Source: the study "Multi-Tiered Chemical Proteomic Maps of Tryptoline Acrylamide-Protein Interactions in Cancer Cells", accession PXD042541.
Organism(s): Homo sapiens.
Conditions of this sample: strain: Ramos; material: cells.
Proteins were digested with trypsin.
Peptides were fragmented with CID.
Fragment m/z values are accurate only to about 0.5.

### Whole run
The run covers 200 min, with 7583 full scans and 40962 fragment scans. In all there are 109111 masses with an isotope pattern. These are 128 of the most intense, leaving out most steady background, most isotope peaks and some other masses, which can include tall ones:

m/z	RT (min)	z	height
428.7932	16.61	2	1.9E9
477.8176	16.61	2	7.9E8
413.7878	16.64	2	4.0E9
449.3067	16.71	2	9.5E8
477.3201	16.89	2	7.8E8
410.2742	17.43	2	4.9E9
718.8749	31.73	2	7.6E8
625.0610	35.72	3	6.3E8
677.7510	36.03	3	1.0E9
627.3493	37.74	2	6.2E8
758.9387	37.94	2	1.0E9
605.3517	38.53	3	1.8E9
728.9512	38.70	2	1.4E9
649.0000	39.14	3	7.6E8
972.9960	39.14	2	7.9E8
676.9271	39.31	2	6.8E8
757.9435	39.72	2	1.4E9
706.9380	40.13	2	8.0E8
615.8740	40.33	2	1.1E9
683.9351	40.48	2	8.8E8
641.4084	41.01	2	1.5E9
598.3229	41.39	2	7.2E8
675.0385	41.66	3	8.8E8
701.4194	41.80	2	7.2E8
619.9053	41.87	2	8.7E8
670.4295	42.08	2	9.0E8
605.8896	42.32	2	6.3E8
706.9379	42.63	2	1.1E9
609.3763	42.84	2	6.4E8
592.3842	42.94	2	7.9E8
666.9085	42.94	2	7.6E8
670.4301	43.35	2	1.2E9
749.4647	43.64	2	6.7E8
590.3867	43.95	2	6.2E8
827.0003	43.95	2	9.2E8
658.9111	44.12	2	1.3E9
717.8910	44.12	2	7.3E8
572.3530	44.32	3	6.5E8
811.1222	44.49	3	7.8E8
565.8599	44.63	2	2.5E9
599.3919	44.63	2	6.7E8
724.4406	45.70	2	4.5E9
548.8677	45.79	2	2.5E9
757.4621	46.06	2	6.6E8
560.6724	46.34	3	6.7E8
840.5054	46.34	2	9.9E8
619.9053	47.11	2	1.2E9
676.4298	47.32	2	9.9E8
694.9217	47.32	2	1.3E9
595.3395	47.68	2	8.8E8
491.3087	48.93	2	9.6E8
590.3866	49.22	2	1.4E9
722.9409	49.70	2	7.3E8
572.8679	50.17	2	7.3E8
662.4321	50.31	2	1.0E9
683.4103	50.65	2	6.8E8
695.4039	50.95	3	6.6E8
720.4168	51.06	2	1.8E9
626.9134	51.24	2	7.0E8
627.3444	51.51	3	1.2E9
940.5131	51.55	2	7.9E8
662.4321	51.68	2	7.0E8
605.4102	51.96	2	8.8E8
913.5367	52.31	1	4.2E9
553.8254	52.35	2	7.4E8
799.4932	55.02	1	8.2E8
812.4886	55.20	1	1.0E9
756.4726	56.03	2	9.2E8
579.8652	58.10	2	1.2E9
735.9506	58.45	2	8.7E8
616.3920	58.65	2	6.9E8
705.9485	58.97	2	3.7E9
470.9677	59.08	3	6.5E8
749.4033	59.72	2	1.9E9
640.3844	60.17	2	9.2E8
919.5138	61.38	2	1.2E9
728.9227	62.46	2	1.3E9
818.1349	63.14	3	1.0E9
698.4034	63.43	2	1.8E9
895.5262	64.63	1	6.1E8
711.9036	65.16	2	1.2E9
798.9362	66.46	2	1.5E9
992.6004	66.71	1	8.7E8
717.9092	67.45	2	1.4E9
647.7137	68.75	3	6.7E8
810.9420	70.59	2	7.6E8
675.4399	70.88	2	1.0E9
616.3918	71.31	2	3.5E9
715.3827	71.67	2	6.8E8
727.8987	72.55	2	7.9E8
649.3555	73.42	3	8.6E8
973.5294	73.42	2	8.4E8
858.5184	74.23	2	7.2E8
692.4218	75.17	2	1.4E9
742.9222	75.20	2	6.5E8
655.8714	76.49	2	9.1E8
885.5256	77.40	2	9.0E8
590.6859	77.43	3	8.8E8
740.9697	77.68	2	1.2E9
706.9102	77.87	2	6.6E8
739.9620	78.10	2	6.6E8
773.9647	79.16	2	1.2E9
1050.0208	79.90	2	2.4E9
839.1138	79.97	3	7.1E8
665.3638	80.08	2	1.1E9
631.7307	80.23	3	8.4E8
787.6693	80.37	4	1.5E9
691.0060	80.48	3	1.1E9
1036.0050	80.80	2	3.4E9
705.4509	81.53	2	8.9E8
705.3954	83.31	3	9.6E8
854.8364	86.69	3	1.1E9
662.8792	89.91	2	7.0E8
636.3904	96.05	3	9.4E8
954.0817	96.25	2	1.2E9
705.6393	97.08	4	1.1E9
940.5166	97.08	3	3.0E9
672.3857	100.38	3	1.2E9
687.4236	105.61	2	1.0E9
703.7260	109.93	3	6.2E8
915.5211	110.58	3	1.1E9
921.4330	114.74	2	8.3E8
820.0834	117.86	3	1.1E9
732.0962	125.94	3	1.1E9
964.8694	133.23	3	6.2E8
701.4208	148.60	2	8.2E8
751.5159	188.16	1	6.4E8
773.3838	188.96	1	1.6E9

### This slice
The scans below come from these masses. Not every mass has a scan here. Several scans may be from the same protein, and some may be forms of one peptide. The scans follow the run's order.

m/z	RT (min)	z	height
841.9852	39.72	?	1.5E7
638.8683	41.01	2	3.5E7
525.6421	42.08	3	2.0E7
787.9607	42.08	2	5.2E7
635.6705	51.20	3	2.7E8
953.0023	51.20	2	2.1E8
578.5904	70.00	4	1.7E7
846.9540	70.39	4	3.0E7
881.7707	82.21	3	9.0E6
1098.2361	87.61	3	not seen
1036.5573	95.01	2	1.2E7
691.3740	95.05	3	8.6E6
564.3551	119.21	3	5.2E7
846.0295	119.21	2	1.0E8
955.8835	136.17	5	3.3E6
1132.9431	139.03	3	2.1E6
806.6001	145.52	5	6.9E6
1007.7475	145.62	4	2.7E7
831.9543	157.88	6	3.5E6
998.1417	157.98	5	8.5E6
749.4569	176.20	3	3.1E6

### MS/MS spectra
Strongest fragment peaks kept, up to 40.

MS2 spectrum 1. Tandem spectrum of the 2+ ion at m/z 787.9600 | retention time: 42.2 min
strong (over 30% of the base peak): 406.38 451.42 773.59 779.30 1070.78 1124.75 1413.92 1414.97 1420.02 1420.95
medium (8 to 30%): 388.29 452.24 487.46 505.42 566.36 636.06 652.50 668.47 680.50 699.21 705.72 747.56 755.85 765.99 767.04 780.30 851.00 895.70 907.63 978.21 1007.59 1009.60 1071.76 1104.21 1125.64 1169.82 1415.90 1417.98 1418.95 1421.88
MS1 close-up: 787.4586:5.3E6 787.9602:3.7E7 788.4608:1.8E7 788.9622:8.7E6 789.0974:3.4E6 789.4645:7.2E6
Peak labels:
y1+ +K[TMTpro]: 451.42
y2+ +D: 566.36
y3+ +N: 680.50
y5+ +NL: 907.63
y6+ +Y: 1070.78
y7+ +V: 1169.82
b1+ +[TMTpro]-T: 406.38
b2+ +V: 505.42
b3+ +Y: 668.47
b5+ +NL: 895.70
b6+ +N: 1009.60
b7+ +D: 1124.75
y4-H2O++: 388.29
b2-H2O+: 487.46
precursor-H2O++: 779.30
y1+ iso1: 452.24
y6+ iso1: 1071.76
b7+ iso1: 1125.64
Candidates:
  [TMTpro]-TVYNLNDK[TMTpro]: high
From: DNA ligase 3 (LIG3, P49916)

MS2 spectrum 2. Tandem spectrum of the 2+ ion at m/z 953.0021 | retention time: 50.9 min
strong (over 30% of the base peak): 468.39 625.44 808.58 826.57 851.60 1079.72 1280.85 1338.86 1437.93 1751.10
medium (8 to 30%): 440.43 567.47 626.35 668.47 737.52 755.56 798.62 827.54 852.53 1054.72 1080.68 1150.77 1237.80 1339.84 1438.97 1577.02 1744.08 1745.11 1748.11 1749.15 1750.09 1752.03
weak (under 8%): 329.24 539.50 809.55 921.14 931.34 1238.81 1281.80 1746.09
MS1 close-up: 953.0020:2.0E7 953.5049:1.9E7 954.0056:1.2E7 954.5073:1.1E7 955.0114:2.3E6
Peak labels:
y3+ +PGR: 329.24
y6+ +PQA: 625.44
y8+ +PE: 851.60
y10+ +PM: 1079.72
y11+ +A: 1150.77
y12+ +S: 1237.80
y13+ +T: 1338.86
y14+ +V: 1437.93
b1+ +[TMTpro]-Y: 468.39
b2+ +V: 567.47
b3+ +T: 668.47
b4+ +S: 755.56
b5+ +A: 826.57
b7+ +PM: 1054.72
b9+ +PE: 1280.85
b12+ +PQA: 1577.02
b5-H2O+: 808.58
a1+: 440.43
a2+: 539.50
a5+: 798.62
b4-H2O+ or y7-NH3+: 737.52
y6+ iso1: 626.35
b5+ iso1: 827.54
y8+ iso1: 852.53
y10+ iso1: 1080.68
y12+ iso1: 1238.81
b9+ iso1: 1281.80
y13+ iso1: 1339.84
y14+ iso1: 1438.97
Candidates:
  [TMTpro]-YVTSAPMPEPQAPGR: high
From: Immunoglobulin heavy constant mu (IGHM, P01871) (or a close relative)

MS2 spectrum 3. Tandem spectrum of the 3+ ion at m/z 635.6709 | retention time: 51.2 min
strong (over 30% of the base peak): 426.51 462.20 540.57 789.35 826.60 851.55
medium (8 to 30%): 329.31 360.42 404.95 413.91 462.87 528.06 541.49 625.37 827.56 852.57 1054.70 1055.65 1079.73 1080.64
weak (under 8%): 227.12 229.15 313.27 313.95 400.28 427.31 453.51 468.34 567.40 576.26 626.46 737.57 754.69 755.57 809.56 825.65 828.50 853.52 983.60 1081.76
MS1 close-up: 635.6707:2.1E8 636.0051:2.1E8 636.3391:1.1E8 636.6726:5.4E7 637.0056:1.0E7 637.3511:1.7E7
Same neutral mass as scan 2, in a different charge state and at about the same time. The peaks in common include scan 2's b1+, b4+, b5+, b7+, y3+, y6+, y8+ and y10+.
Peak labels:
y3+ +PGR: 329.31
y4+ +A: 400.28
y6+ +PQ: 625.37
y6++: 313.27
y8+ +PE: 851.55
y8++: 426.51
y10+ +PM: 1079.73
y10++: 540.57
b1+ +[TMTpro]-Y: 468.34
b4+ +VTS: 755.57
b5+ +A: 826.60
b5++: 413.91
b7+ +PM: 1054.70
b7++: 528.06
b12++: 789.35
b4-H2O+: 737.57
y6+ iso1: 626.46
b5+ iso1: 827.56
y8+ iso1: 852.57
b7+ iso1: 1055.65
Candidates:
  [TMTpro]-YVTSAPMPEPQAPGR: high
From: Immunoglobulin heavy constant mu (IGHM, P01871) (or a close relative)

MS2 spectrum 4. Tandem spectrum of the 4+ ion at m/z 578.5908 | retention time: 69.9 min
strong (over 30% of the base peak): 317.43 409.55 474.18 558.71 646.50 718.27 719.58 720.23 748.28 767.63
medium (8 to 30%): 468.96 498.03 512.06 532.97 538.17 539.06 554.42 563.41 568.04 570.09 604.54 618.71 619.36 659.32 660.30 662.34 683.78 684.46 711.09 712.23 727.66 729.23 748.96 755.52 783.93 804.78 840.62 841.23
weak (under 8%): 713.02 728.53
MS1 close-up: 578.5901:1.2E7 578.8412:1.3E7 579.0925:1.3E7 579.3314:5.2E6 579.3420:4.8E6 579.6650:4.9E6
Peak labels:
y4++: 409.55
y8++: 659.32
y10++ +FT: 783.93
b3++ +[TMTpro]-RGD: 317.43
b6++ +IFT: 498.03
b7++ +L: 554.42
b8++ +E: 618.71
b9++ +E: 683.78
b10++ +E: 748.28
b11++ +L: 804.78
Candidates:
  [TMTpro]-RGDIFTLEEELPK[TMTpro]R: high
From: Lysine-specific demethylase 4B (KDM4B, O94953)

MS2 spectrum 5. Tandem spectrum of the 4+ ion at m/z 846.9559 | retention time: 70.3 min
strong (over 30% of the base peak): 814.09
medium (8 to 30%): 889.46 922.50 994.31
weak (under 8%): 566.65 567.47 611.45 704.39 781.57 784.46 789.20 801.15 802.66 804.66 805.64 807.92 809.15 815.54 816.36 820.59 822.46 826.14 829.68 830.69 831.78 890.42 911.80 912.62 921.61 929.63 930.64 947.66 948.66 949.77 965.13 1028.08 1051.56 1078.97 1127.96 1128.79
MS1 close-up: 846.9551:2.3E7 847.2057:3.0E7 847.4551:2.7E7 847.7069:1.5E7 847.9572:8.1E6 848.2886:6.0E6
Peak labels:
y11++: 804.66
b9+: 947.66
b14++: 889.46
b9-NH3+: 930.64
b9+ iso1: 948.66
Candidates:
  YAATSQVLLPSK[TMTpro]DVMQGTDEHVVC[Carbamidomethyl]K[TMTpro]: fairly high
From: Immunoglobulin heavy constant mu (IGHM, P01871)

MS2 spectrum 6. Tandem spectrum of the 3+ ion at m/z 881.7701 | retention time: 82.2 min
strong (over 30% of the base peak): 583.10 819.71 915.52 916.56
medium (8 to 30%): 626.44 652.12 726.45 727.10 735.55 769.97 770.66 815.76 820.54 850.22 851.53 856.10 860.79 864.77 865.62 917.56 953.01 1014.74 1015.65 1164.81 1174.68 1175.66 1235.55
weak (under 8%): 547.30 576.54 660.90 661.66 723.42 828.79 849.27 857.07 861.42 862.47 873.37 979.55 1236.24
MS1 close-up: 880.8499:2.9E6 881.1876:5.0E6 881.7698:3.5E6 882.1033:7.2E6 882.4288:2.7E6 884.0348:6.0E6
Peak labels:
y8+: 915.52
y9+ +V: 1014.74
y10+ +C[Carbamidomethyl]: 1174.68
b3+ +[TMTpro]-GLT: 576.54
b4+ +F: 723.42
b5+ +Q: 851.53
b6+ +Q: 979.55
b8+ +NA: 1164.81
b8++: 583.10
b11++ +SSM: 735.55
b12++ +C[Carbamidomethyl]: 815.76
b20++: 1235.55
b10-H2O++: 660.90
b11-H2O++: 726.45
b13-H2O++: 856.10
y8+ iso1: 916.56
y9+ iso1: 1015.65
y10+ iso1: 1175.66
Candidates:
  [TMTpro]-GLTFQQNASSMC[Carbamidomethyl]VPDQDTAIR: fairly high
From: Immunoglobulin heavy constant mu (IGHM, P01871) (or a close relative)

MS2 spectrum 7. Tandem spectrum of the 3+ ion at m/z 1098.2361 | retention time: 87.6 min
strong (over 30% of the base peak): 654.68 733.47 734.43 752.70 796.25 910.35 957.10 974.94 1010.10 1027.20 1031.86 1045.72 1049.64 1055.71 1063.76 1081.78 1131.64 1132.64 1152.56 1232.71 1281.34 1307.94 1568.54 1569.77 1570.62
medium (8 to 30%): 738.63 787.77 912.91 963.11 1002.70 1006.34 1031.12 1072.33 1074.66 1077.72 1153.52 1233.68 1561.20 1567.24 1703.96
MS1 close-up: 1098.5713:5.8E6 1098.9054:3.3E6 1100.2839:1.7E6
Peak labels:
y9+: 733.47
y12+ +PED: 1074.66
y13+ +G: 1131.64
y14+ +T: 1232.71
b6+: 1307.94
b6++: 654.68
b8++ +PV: 752.70
b9++ +S: 796.25
b11++ +PM: 910.35
b12++ +E: 974.94
b13++ +L: 1031.12
b14++ +T: 1081.78
y9+ iso1: 734.43
y13+ iso1: 1132.64
y14+ iso1: 1233.68
Candidates:
  [TMTpro]-GPTWK[TMTpro]EPVSPMELTGPEDGAASSGAGR: fairly high
From: Lysine-specific demethylase 4B (KDM4B, O94953)

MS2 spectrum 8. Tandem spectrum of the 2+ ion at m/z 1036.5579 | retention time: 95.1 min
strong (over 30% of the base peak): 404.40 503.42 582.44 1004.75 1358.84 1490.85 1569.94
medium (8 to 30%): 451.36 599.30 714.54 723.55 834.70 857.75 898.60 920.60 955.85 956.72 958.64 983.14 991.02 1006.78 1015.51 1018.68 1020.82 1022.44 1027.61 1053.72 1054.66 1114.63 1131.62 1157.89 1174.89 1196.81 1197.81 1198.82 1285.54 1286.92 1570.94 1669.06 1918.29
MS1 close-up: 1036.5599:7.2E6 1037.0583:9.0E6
Peak labels:
y1+ +K[TMTpro]: 451.36
y2+ +M: 582.44
y6+: 898.60
y8+ +SE: 1114.63
y10+ +PF: 1358.84
y12+ +PN: 1569.94
y13+ +V: 1669.06
b1+ +[TMTpro]-V: 404.40
b2+ +V: 503.42
b4+ +PN: 714.54
b6+ +PF: 958.64
b12+: 1490.85
y12+ iso1: 1570.94
Candidates:
  [TMTpro]-VVPNPFSESGGDMK[TMTpro]: high
From: DNA ligase 3 (LIG3, P49916)

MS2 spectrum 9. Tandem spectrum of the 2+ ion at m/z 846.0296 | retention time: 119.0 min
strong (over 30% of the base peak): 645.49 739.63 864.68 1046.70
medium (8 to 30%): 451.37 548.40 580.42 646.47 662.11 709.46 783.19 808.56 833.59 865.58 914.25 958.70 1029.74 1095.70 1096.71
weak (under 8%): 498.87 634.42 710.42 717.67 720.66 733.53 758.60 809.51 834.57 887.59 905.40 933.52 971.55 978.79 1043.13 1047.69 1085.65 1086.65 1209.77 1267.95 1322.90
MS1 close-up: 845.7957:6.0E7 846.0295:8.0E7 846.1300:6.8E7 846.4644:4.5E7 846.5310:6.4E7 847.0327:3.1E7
Peak labels:
y1+ +K[TMTpro]: 451.37
y2+ +P: 548.40
y3+ +P: 645.49
y4+ +L: 758.60
y5+ +E: 887.59
y6+ +A: 958.70
y9+ +PVI: 1267.95
y9++: 634.42
y11++ +PL: 739.63
b7+: 733.53
b9+ +AE: 933.52
b10+ +L: 1046.70
b10-NH3+: 1029.74
y3+ iso1: 646.47
b10+ iso1: 1047.69
Candidates:
  NVPLPVIAELPPK[TMTpro]: high
From: Immunoglobulin heavy constant mu (IGHM, P01871) (or a close relative)

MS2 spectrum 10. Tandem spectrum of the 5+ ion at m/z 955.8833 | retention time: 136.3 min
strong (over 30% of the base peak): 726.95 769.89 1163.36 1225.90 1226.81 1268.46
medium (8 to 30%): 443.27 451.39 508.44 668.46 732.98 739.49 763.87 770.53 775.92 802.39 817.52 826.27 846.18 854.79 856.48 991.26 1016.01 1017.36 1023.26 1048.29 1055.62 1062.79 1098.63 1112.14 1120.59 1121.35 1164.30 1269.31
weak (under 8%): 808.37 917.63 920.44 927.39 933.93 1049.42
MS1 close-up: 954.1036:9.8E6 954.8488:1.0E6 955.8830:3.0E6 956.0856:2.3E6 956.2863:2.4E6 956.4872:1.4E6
Peak labels:
y1+ +K[TMTpro]: 451.39
y2+ +G: 508.44
y3+ +C[Carbamidomethyl]: 668.46
y4+ +A: 739.49
y7+ +PLI: 1062.79
y12++: 769.89
y14++ +IG: 854.79
y19++: 1120.59
y21++ +PL: 1225.90
b11++: 826.27
b15++: 991.26
b16++ +N: 1048.29
b17++ +T: 1098.63
b18++ +E: 1163.36
b20++ +PL: 1268.46
b14-H2O++: 917.63
Candidates:
  [TMTpro]-TRPLIPEMC[Carbamidomethyl]FTSGGENTEPLPANSYIGDDGTSPLIAC[Carbamidomethyl]GK[TMTpro] via the M+1 peak: medium
  [TMTpro]-TRPLIPEMC[Carbamidomethyl]FTSGGEN[Deamidated]TEPLPANSYIGDDGTSPLIAC[Carbamidomethyl]GK[TMTpro]: very low
  [TMTpro]-TRPLIPEMC[Carbamidomethyl]FTSGGENTEPLPAN[Deamidated]SYIGDDGTSPLIAC[Carbamidomethyl]GK[TMTpro]: very low
Either deamidation, or the instrument picked a heavier isotope.
From: Lysine-specific demethylase 4B (KDM4B, O94953)

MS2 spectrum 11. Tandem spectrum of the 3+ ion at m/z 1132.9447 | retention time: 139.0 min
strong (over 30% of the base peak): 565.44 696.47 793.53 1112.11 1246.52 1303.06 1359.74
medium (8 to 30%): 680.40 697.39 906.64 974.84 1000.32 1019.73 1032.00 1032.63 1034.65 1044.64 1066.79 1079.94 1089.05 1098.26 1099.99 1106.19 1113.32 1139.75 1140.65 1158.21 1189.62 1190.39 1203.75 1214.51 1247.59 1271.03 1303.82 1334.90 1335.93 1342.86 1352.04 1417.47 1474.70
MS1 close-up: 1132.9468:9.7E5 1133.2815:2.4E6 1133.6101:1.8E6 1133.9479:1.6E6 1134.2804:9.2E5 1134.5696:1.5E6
Peak labels:
y2+ +NK[TMTpro]: 565.44
y3+ +D: 680.40
y5+ +LI: 906.64
y6+ +L: 1019.73
y9+ +SEV: 1334.90
b3+ +[TMTpro]-DYI: 696.47
b7+: 1139.75
b15++: 974.84
b16++ +D: 1032.00
b19++ +SEV: 1189.62
b20++ +L: 1246.52
b17-H2O++: 1066.79
y4+ or b4+: 793.53
y21++ or b21++: 1303.06
b3+ iso1: 697.39
b7+ iso1: 1140.65
y9+ iso1: 1335.93
Candidates:
  [TMTpro]-DYIPQAFPGGHSM[Oxidation]ILDSEVLLIDNK[TMTpro]: fairly high
From: DNA ligase 3 (LIG3, P49916)

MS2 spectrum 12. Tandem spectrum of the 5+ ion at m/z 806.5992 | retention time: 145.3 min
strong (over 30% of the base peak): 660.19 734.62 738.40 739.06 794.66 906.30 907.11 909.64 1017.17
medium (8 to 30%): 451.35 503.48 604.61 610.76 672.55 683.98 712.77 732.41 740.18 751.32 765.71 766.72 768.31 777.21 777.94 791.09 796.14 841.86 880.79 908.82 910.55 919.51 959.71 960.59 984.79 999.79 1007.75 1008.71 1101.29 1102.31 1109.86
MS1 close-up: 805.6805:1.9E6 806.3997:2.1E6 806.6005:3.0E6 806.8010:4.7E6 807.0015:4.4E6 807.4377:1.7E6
Peak labels:
y12++: 683.98
y16++: 908.82
y17++ +T: 959.71
y19++ +WN: 1109.86
b13++: 906.30
b11++ or y20-H2O+++: 777.21
Candidates:
  [TMTpro]-YFAHSILTVSEEEWNTGETYTC[Carbamidomethyl]VVAHEALPNR via the M+1 peak: low
From: Immunoglobulin heavy constant mu (IGHM, P01871), if the peptide is right

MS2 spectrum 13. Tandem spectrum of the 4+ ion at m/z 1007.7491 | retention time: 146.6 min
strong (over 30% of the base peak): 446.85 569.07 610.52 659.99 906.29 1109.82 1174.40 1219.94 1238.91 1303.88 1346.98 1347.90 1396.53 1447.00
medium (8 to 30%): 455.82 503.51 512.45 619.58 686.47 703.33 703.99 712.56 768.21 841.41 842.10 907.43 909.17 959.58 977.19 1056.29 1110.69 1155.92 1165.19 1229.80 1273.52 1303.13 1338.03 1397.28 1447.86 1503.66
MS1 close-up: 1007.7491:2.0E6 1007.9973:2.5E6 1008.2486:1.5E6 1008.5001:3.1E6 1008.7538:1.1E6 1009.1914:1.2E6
Peak labels:
y16++: 909.17
y17++ +T: 959.58
y19++ +WN: 1109.82
y20++ +E: 1174.40
y21++ +E: 1238.91
y22++ +E: 1303.13
y23++ +S: 1346.98
y24++ +V: 1396.53
y25++ +T: 1447.00
b3+ +[TMTpro]-YFA: 686.47
b5++ +HS: 455.82
b6++ +I: 512.45
b7++ +L: 569.07
b8++ +T: 619.58
b10++ +VS: 712.56
b12++ +EE: 841.41
b13++ +E: 906.29
b15++ +WN: 1056.29
y20-H2O++: 1165.19
y21-H2O++: 1229.80
Candidates:
  [TMTpro]-YFAHSILTVSEEEWNTGETYTC[Carbamidomethyl]VVAHEALPNR: fairly high
From: Immunoglobulin heavy constant mu (IGHM, P01871)

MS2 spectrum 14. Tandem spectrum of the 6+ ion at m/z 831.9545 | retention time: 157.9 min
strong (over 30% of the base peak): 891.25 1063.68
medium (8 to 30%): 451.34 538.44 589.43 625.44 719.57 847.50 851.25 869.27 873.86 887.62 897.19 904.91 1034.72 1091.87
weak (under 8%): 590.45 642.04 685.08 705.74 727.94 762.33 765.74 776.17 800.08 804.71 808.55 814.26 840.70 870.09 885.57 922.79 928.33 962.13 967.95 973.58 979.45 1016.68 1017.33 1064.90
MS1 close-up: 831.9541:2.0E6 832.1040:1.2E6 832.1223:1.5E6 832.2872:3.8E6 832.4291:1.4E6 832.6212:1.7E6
Peak labels:
y1+ +K[TMTpro]: 451.34
y2+ +S: 538.44
y3+ +S: 625.44
y13++: 887.62
b7++: 719.57
b8++ +L: 776.17
b9++ +E: 840.70
b10++ +G: 869.27
b11++ +W: 962.13
Candidates:
  [TMTpro]-K[TMTpro]IEDLTELEGWEELEDNEK[TMTpro]EQITQHIADLSSK[TMTpro]: fairly high
From: DNA ligase 3 (LIG3, P49916)

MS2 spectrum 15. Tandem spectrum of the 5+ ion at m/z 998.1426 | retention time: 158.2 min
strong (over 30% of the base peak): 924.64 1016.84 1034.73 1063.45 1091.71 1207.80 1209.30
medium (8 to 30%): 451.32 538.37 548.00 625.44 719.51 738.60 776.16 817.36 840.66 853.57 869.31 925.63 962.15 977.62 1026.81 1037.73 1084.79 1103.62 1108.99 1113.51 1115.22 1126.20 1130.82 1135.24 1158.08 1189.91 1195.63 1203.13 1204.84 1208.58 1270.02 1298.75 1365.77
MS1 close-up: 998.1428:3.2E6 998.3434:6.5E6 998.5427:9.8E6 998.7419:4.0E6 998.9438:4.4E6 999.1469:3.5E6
The same neutral mass as scan 14, at another charge and at about the same time. Recurring here: scan 14's b7++, b8++, b9++, b10++, b11++, y1+, y2+ and y3+.
Peak labels:
y1+ +K[TMTpro]: 451.32
y2+ +S: 538.37
y3+ +S: 625.44
y4+ +L: 738.60
y5+ +D: 853.57
y6+ +A: 924.64
y7+ +I: 1037.73
y16+++: 817.36
y28+++: 1298.75
b4++: 548.00
b5+ +L: 1207.80
b7++ +TE: 719.51
b8++ +L: 776.16
b9++ +E: 840.66
b10++ +G: 869.31
b11++ +W: 962.15
b12++ +E: 1026.81
b16++: 1270.02
b20+++: 1115.22
b22+++ +QI: 1195.63
y23+++ or y14++: 1103.62
y6+ iso1: 925.63
Candidates:
  [TMTpro]-K[TMTpro]IEDLTELEGWEELEDNEK[TMTpro]EQITQHIADLSSK[TMTpro]: high
From: DNA ligase 3 (LIG3, P49916)

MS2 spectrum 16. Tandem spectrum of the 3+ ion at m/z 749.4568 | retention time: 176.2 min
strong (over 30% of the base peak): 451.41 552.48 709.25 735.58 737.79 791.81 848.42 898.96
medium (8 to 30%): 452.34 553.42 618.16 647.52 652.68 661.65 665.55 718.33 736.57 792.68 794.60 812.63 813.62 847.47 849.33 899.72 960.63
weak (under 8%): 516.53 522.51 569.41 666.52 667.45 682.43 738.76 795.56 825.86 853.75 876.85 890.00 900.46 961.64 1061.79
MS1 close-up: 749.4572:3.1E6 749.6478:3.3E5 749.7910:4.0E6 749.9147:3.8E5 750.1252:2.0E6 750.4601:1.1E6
Peak labels:
y1+ +K[TMTpro]: 451.41
y2+ +T: 552.48
y3+ +L: 665.55
y4+ +F: 812.63
b4+: 735.58
b9++: 618.16
b10++ +S: 661.65
b11++ +I: 718.33
b12++ +F: 791.81
b14++ +LT: 898.96
y3-H2O+: 647.52
y4-H2O+: 794.60
b10-H2O++: 652.68
b11-H2O++: 709.25
b13++ or y13++: 848.42
y1+ iso1: 452.34
y2+ iso1: 553.42
y3+ iso1: 666.52
b4+ iso1: 736.57
y4+ iso1: 813.62
Candidates:
  [TMTpro]-VFAIPPSFASIFLTK[TMTpro]: fairly high
From: Immunoglobulin heavy constant mu (IGHM, P01871) (or a close relative)

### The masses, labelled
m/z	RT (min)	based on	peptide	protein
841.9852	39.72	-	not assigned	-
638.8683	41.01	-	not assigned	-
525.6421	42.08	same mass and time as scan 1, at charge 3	[TMTpro]-TVYNLNDK[TMTpro]	LIG3
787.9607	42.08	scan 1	[TMTpro]-TVYNLNDK[TMTpro]	LIG3
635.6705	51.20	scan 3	[TMTpro]-YVTSAPMPEPQAPGR	IGHM (or a close relative)
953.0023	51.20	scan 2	[TMTpro]-YVTSAPMPEPQAPGR	IGHM (or a close relative)
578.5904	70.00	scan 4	[TMTpro]-RGDIFTLEEELPK[TMTpro]R	KDM4B
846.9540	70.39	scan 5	YAATSQVLLPSK[TMTpro]DVMQGTDEHVVC[Carbamidomethyl]K[TMTpro]	IGHM
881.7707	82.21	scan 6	[TMTpro]-GLTFQQNASSMC[Carbamidomethyl]VPDQDTAIR	IGHM (or a close relative)
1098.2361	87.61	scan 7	[TMTpro]-GPTWK[TMTpro]EPVSPMELTGPEDGAASSGAGR	KDM4B
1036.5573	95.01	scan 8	[TMTpro]-VVPNPFSESGGDMK[TMTpro]	LIG3
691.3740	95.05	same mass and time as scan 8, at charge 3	[TMTpro]-VVPNPFSESGGDMK[TMTpro]	LIG3
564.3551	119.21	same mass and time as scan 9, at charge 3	NVPLPVIAELPPK[TMTpro]	IGHM (or a close relative)
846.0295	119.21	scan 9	NVPLPVIAELPPK[TMTpro]	IGHM (or a close relative)
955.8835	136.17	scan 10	[TMTpro]-TRPLIPEMC[Carbamidomethyl]FTSGGENTEPLPANSYIGDDGTSPLIAC[Carbamidomethyl]GK[TMTpro] via the M+1 peak (uncertain)	KDM4B
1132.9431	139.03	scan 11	[TMTpro]-DYIPQAFPGGHSM[Oxidation]ILDSEVLLIDNK[TMTpro]	LIG3
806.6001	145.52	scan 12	[TMTpro]-YFAHSILTVSEEEWNTGETYTC[Carbamidomethyl]VVAHEALPNR via the M+1 peak (uncertain)	IGHM, if the peptide is right
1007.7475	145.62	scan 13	[TMTpro]-YFAHSILTVSEEEWNTGETYTC[Carbamidomethyl]VVAHEALPNR	IGHM
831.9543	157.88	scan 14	[TMTpro]-K[TMTpro]IEDLTELEGWEELEDNEK[TMTpro]EQITQHIADLSSK[TMTpro]	LIG3
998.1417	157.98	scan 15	[TMTpro]-K[TMTpro]IEDLTELEGWEELEDNEK[TMTpro]EQITQHIADLSSK[TMTpro]	LIG3
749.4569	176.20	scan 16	[TMTpro]-VFAIPPSFASIFLTK[TMTpro]	IGHM (or a close relative)

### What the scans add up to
- Scans 1, 8, 11, 14 and 15: 4 peptides of DNA ligase 3 (LIG3, P49916). These scans cover residues 122-135, 156-187, 317-324 and 543-567 of its 1009 residues.
- Scans 2, 3, 5, 6, 9, 13 and 16: 6 peptides of Immunoglobulin heavy constant mu (IGHM, P01871). These scans cover residues 65-89, 100-112, 203-238 and 377-423 of its 474 residues. 4 of the peptides could also come from a close relative. Scan 12 may belong here too.
- Scans 4, 7 and 10: 3 peptides of Lysine-specific demethylase 4B (KDM4B, O94953). These scans cover residues 558-584, 724-762 and 1020-1033 of its 1096 residues.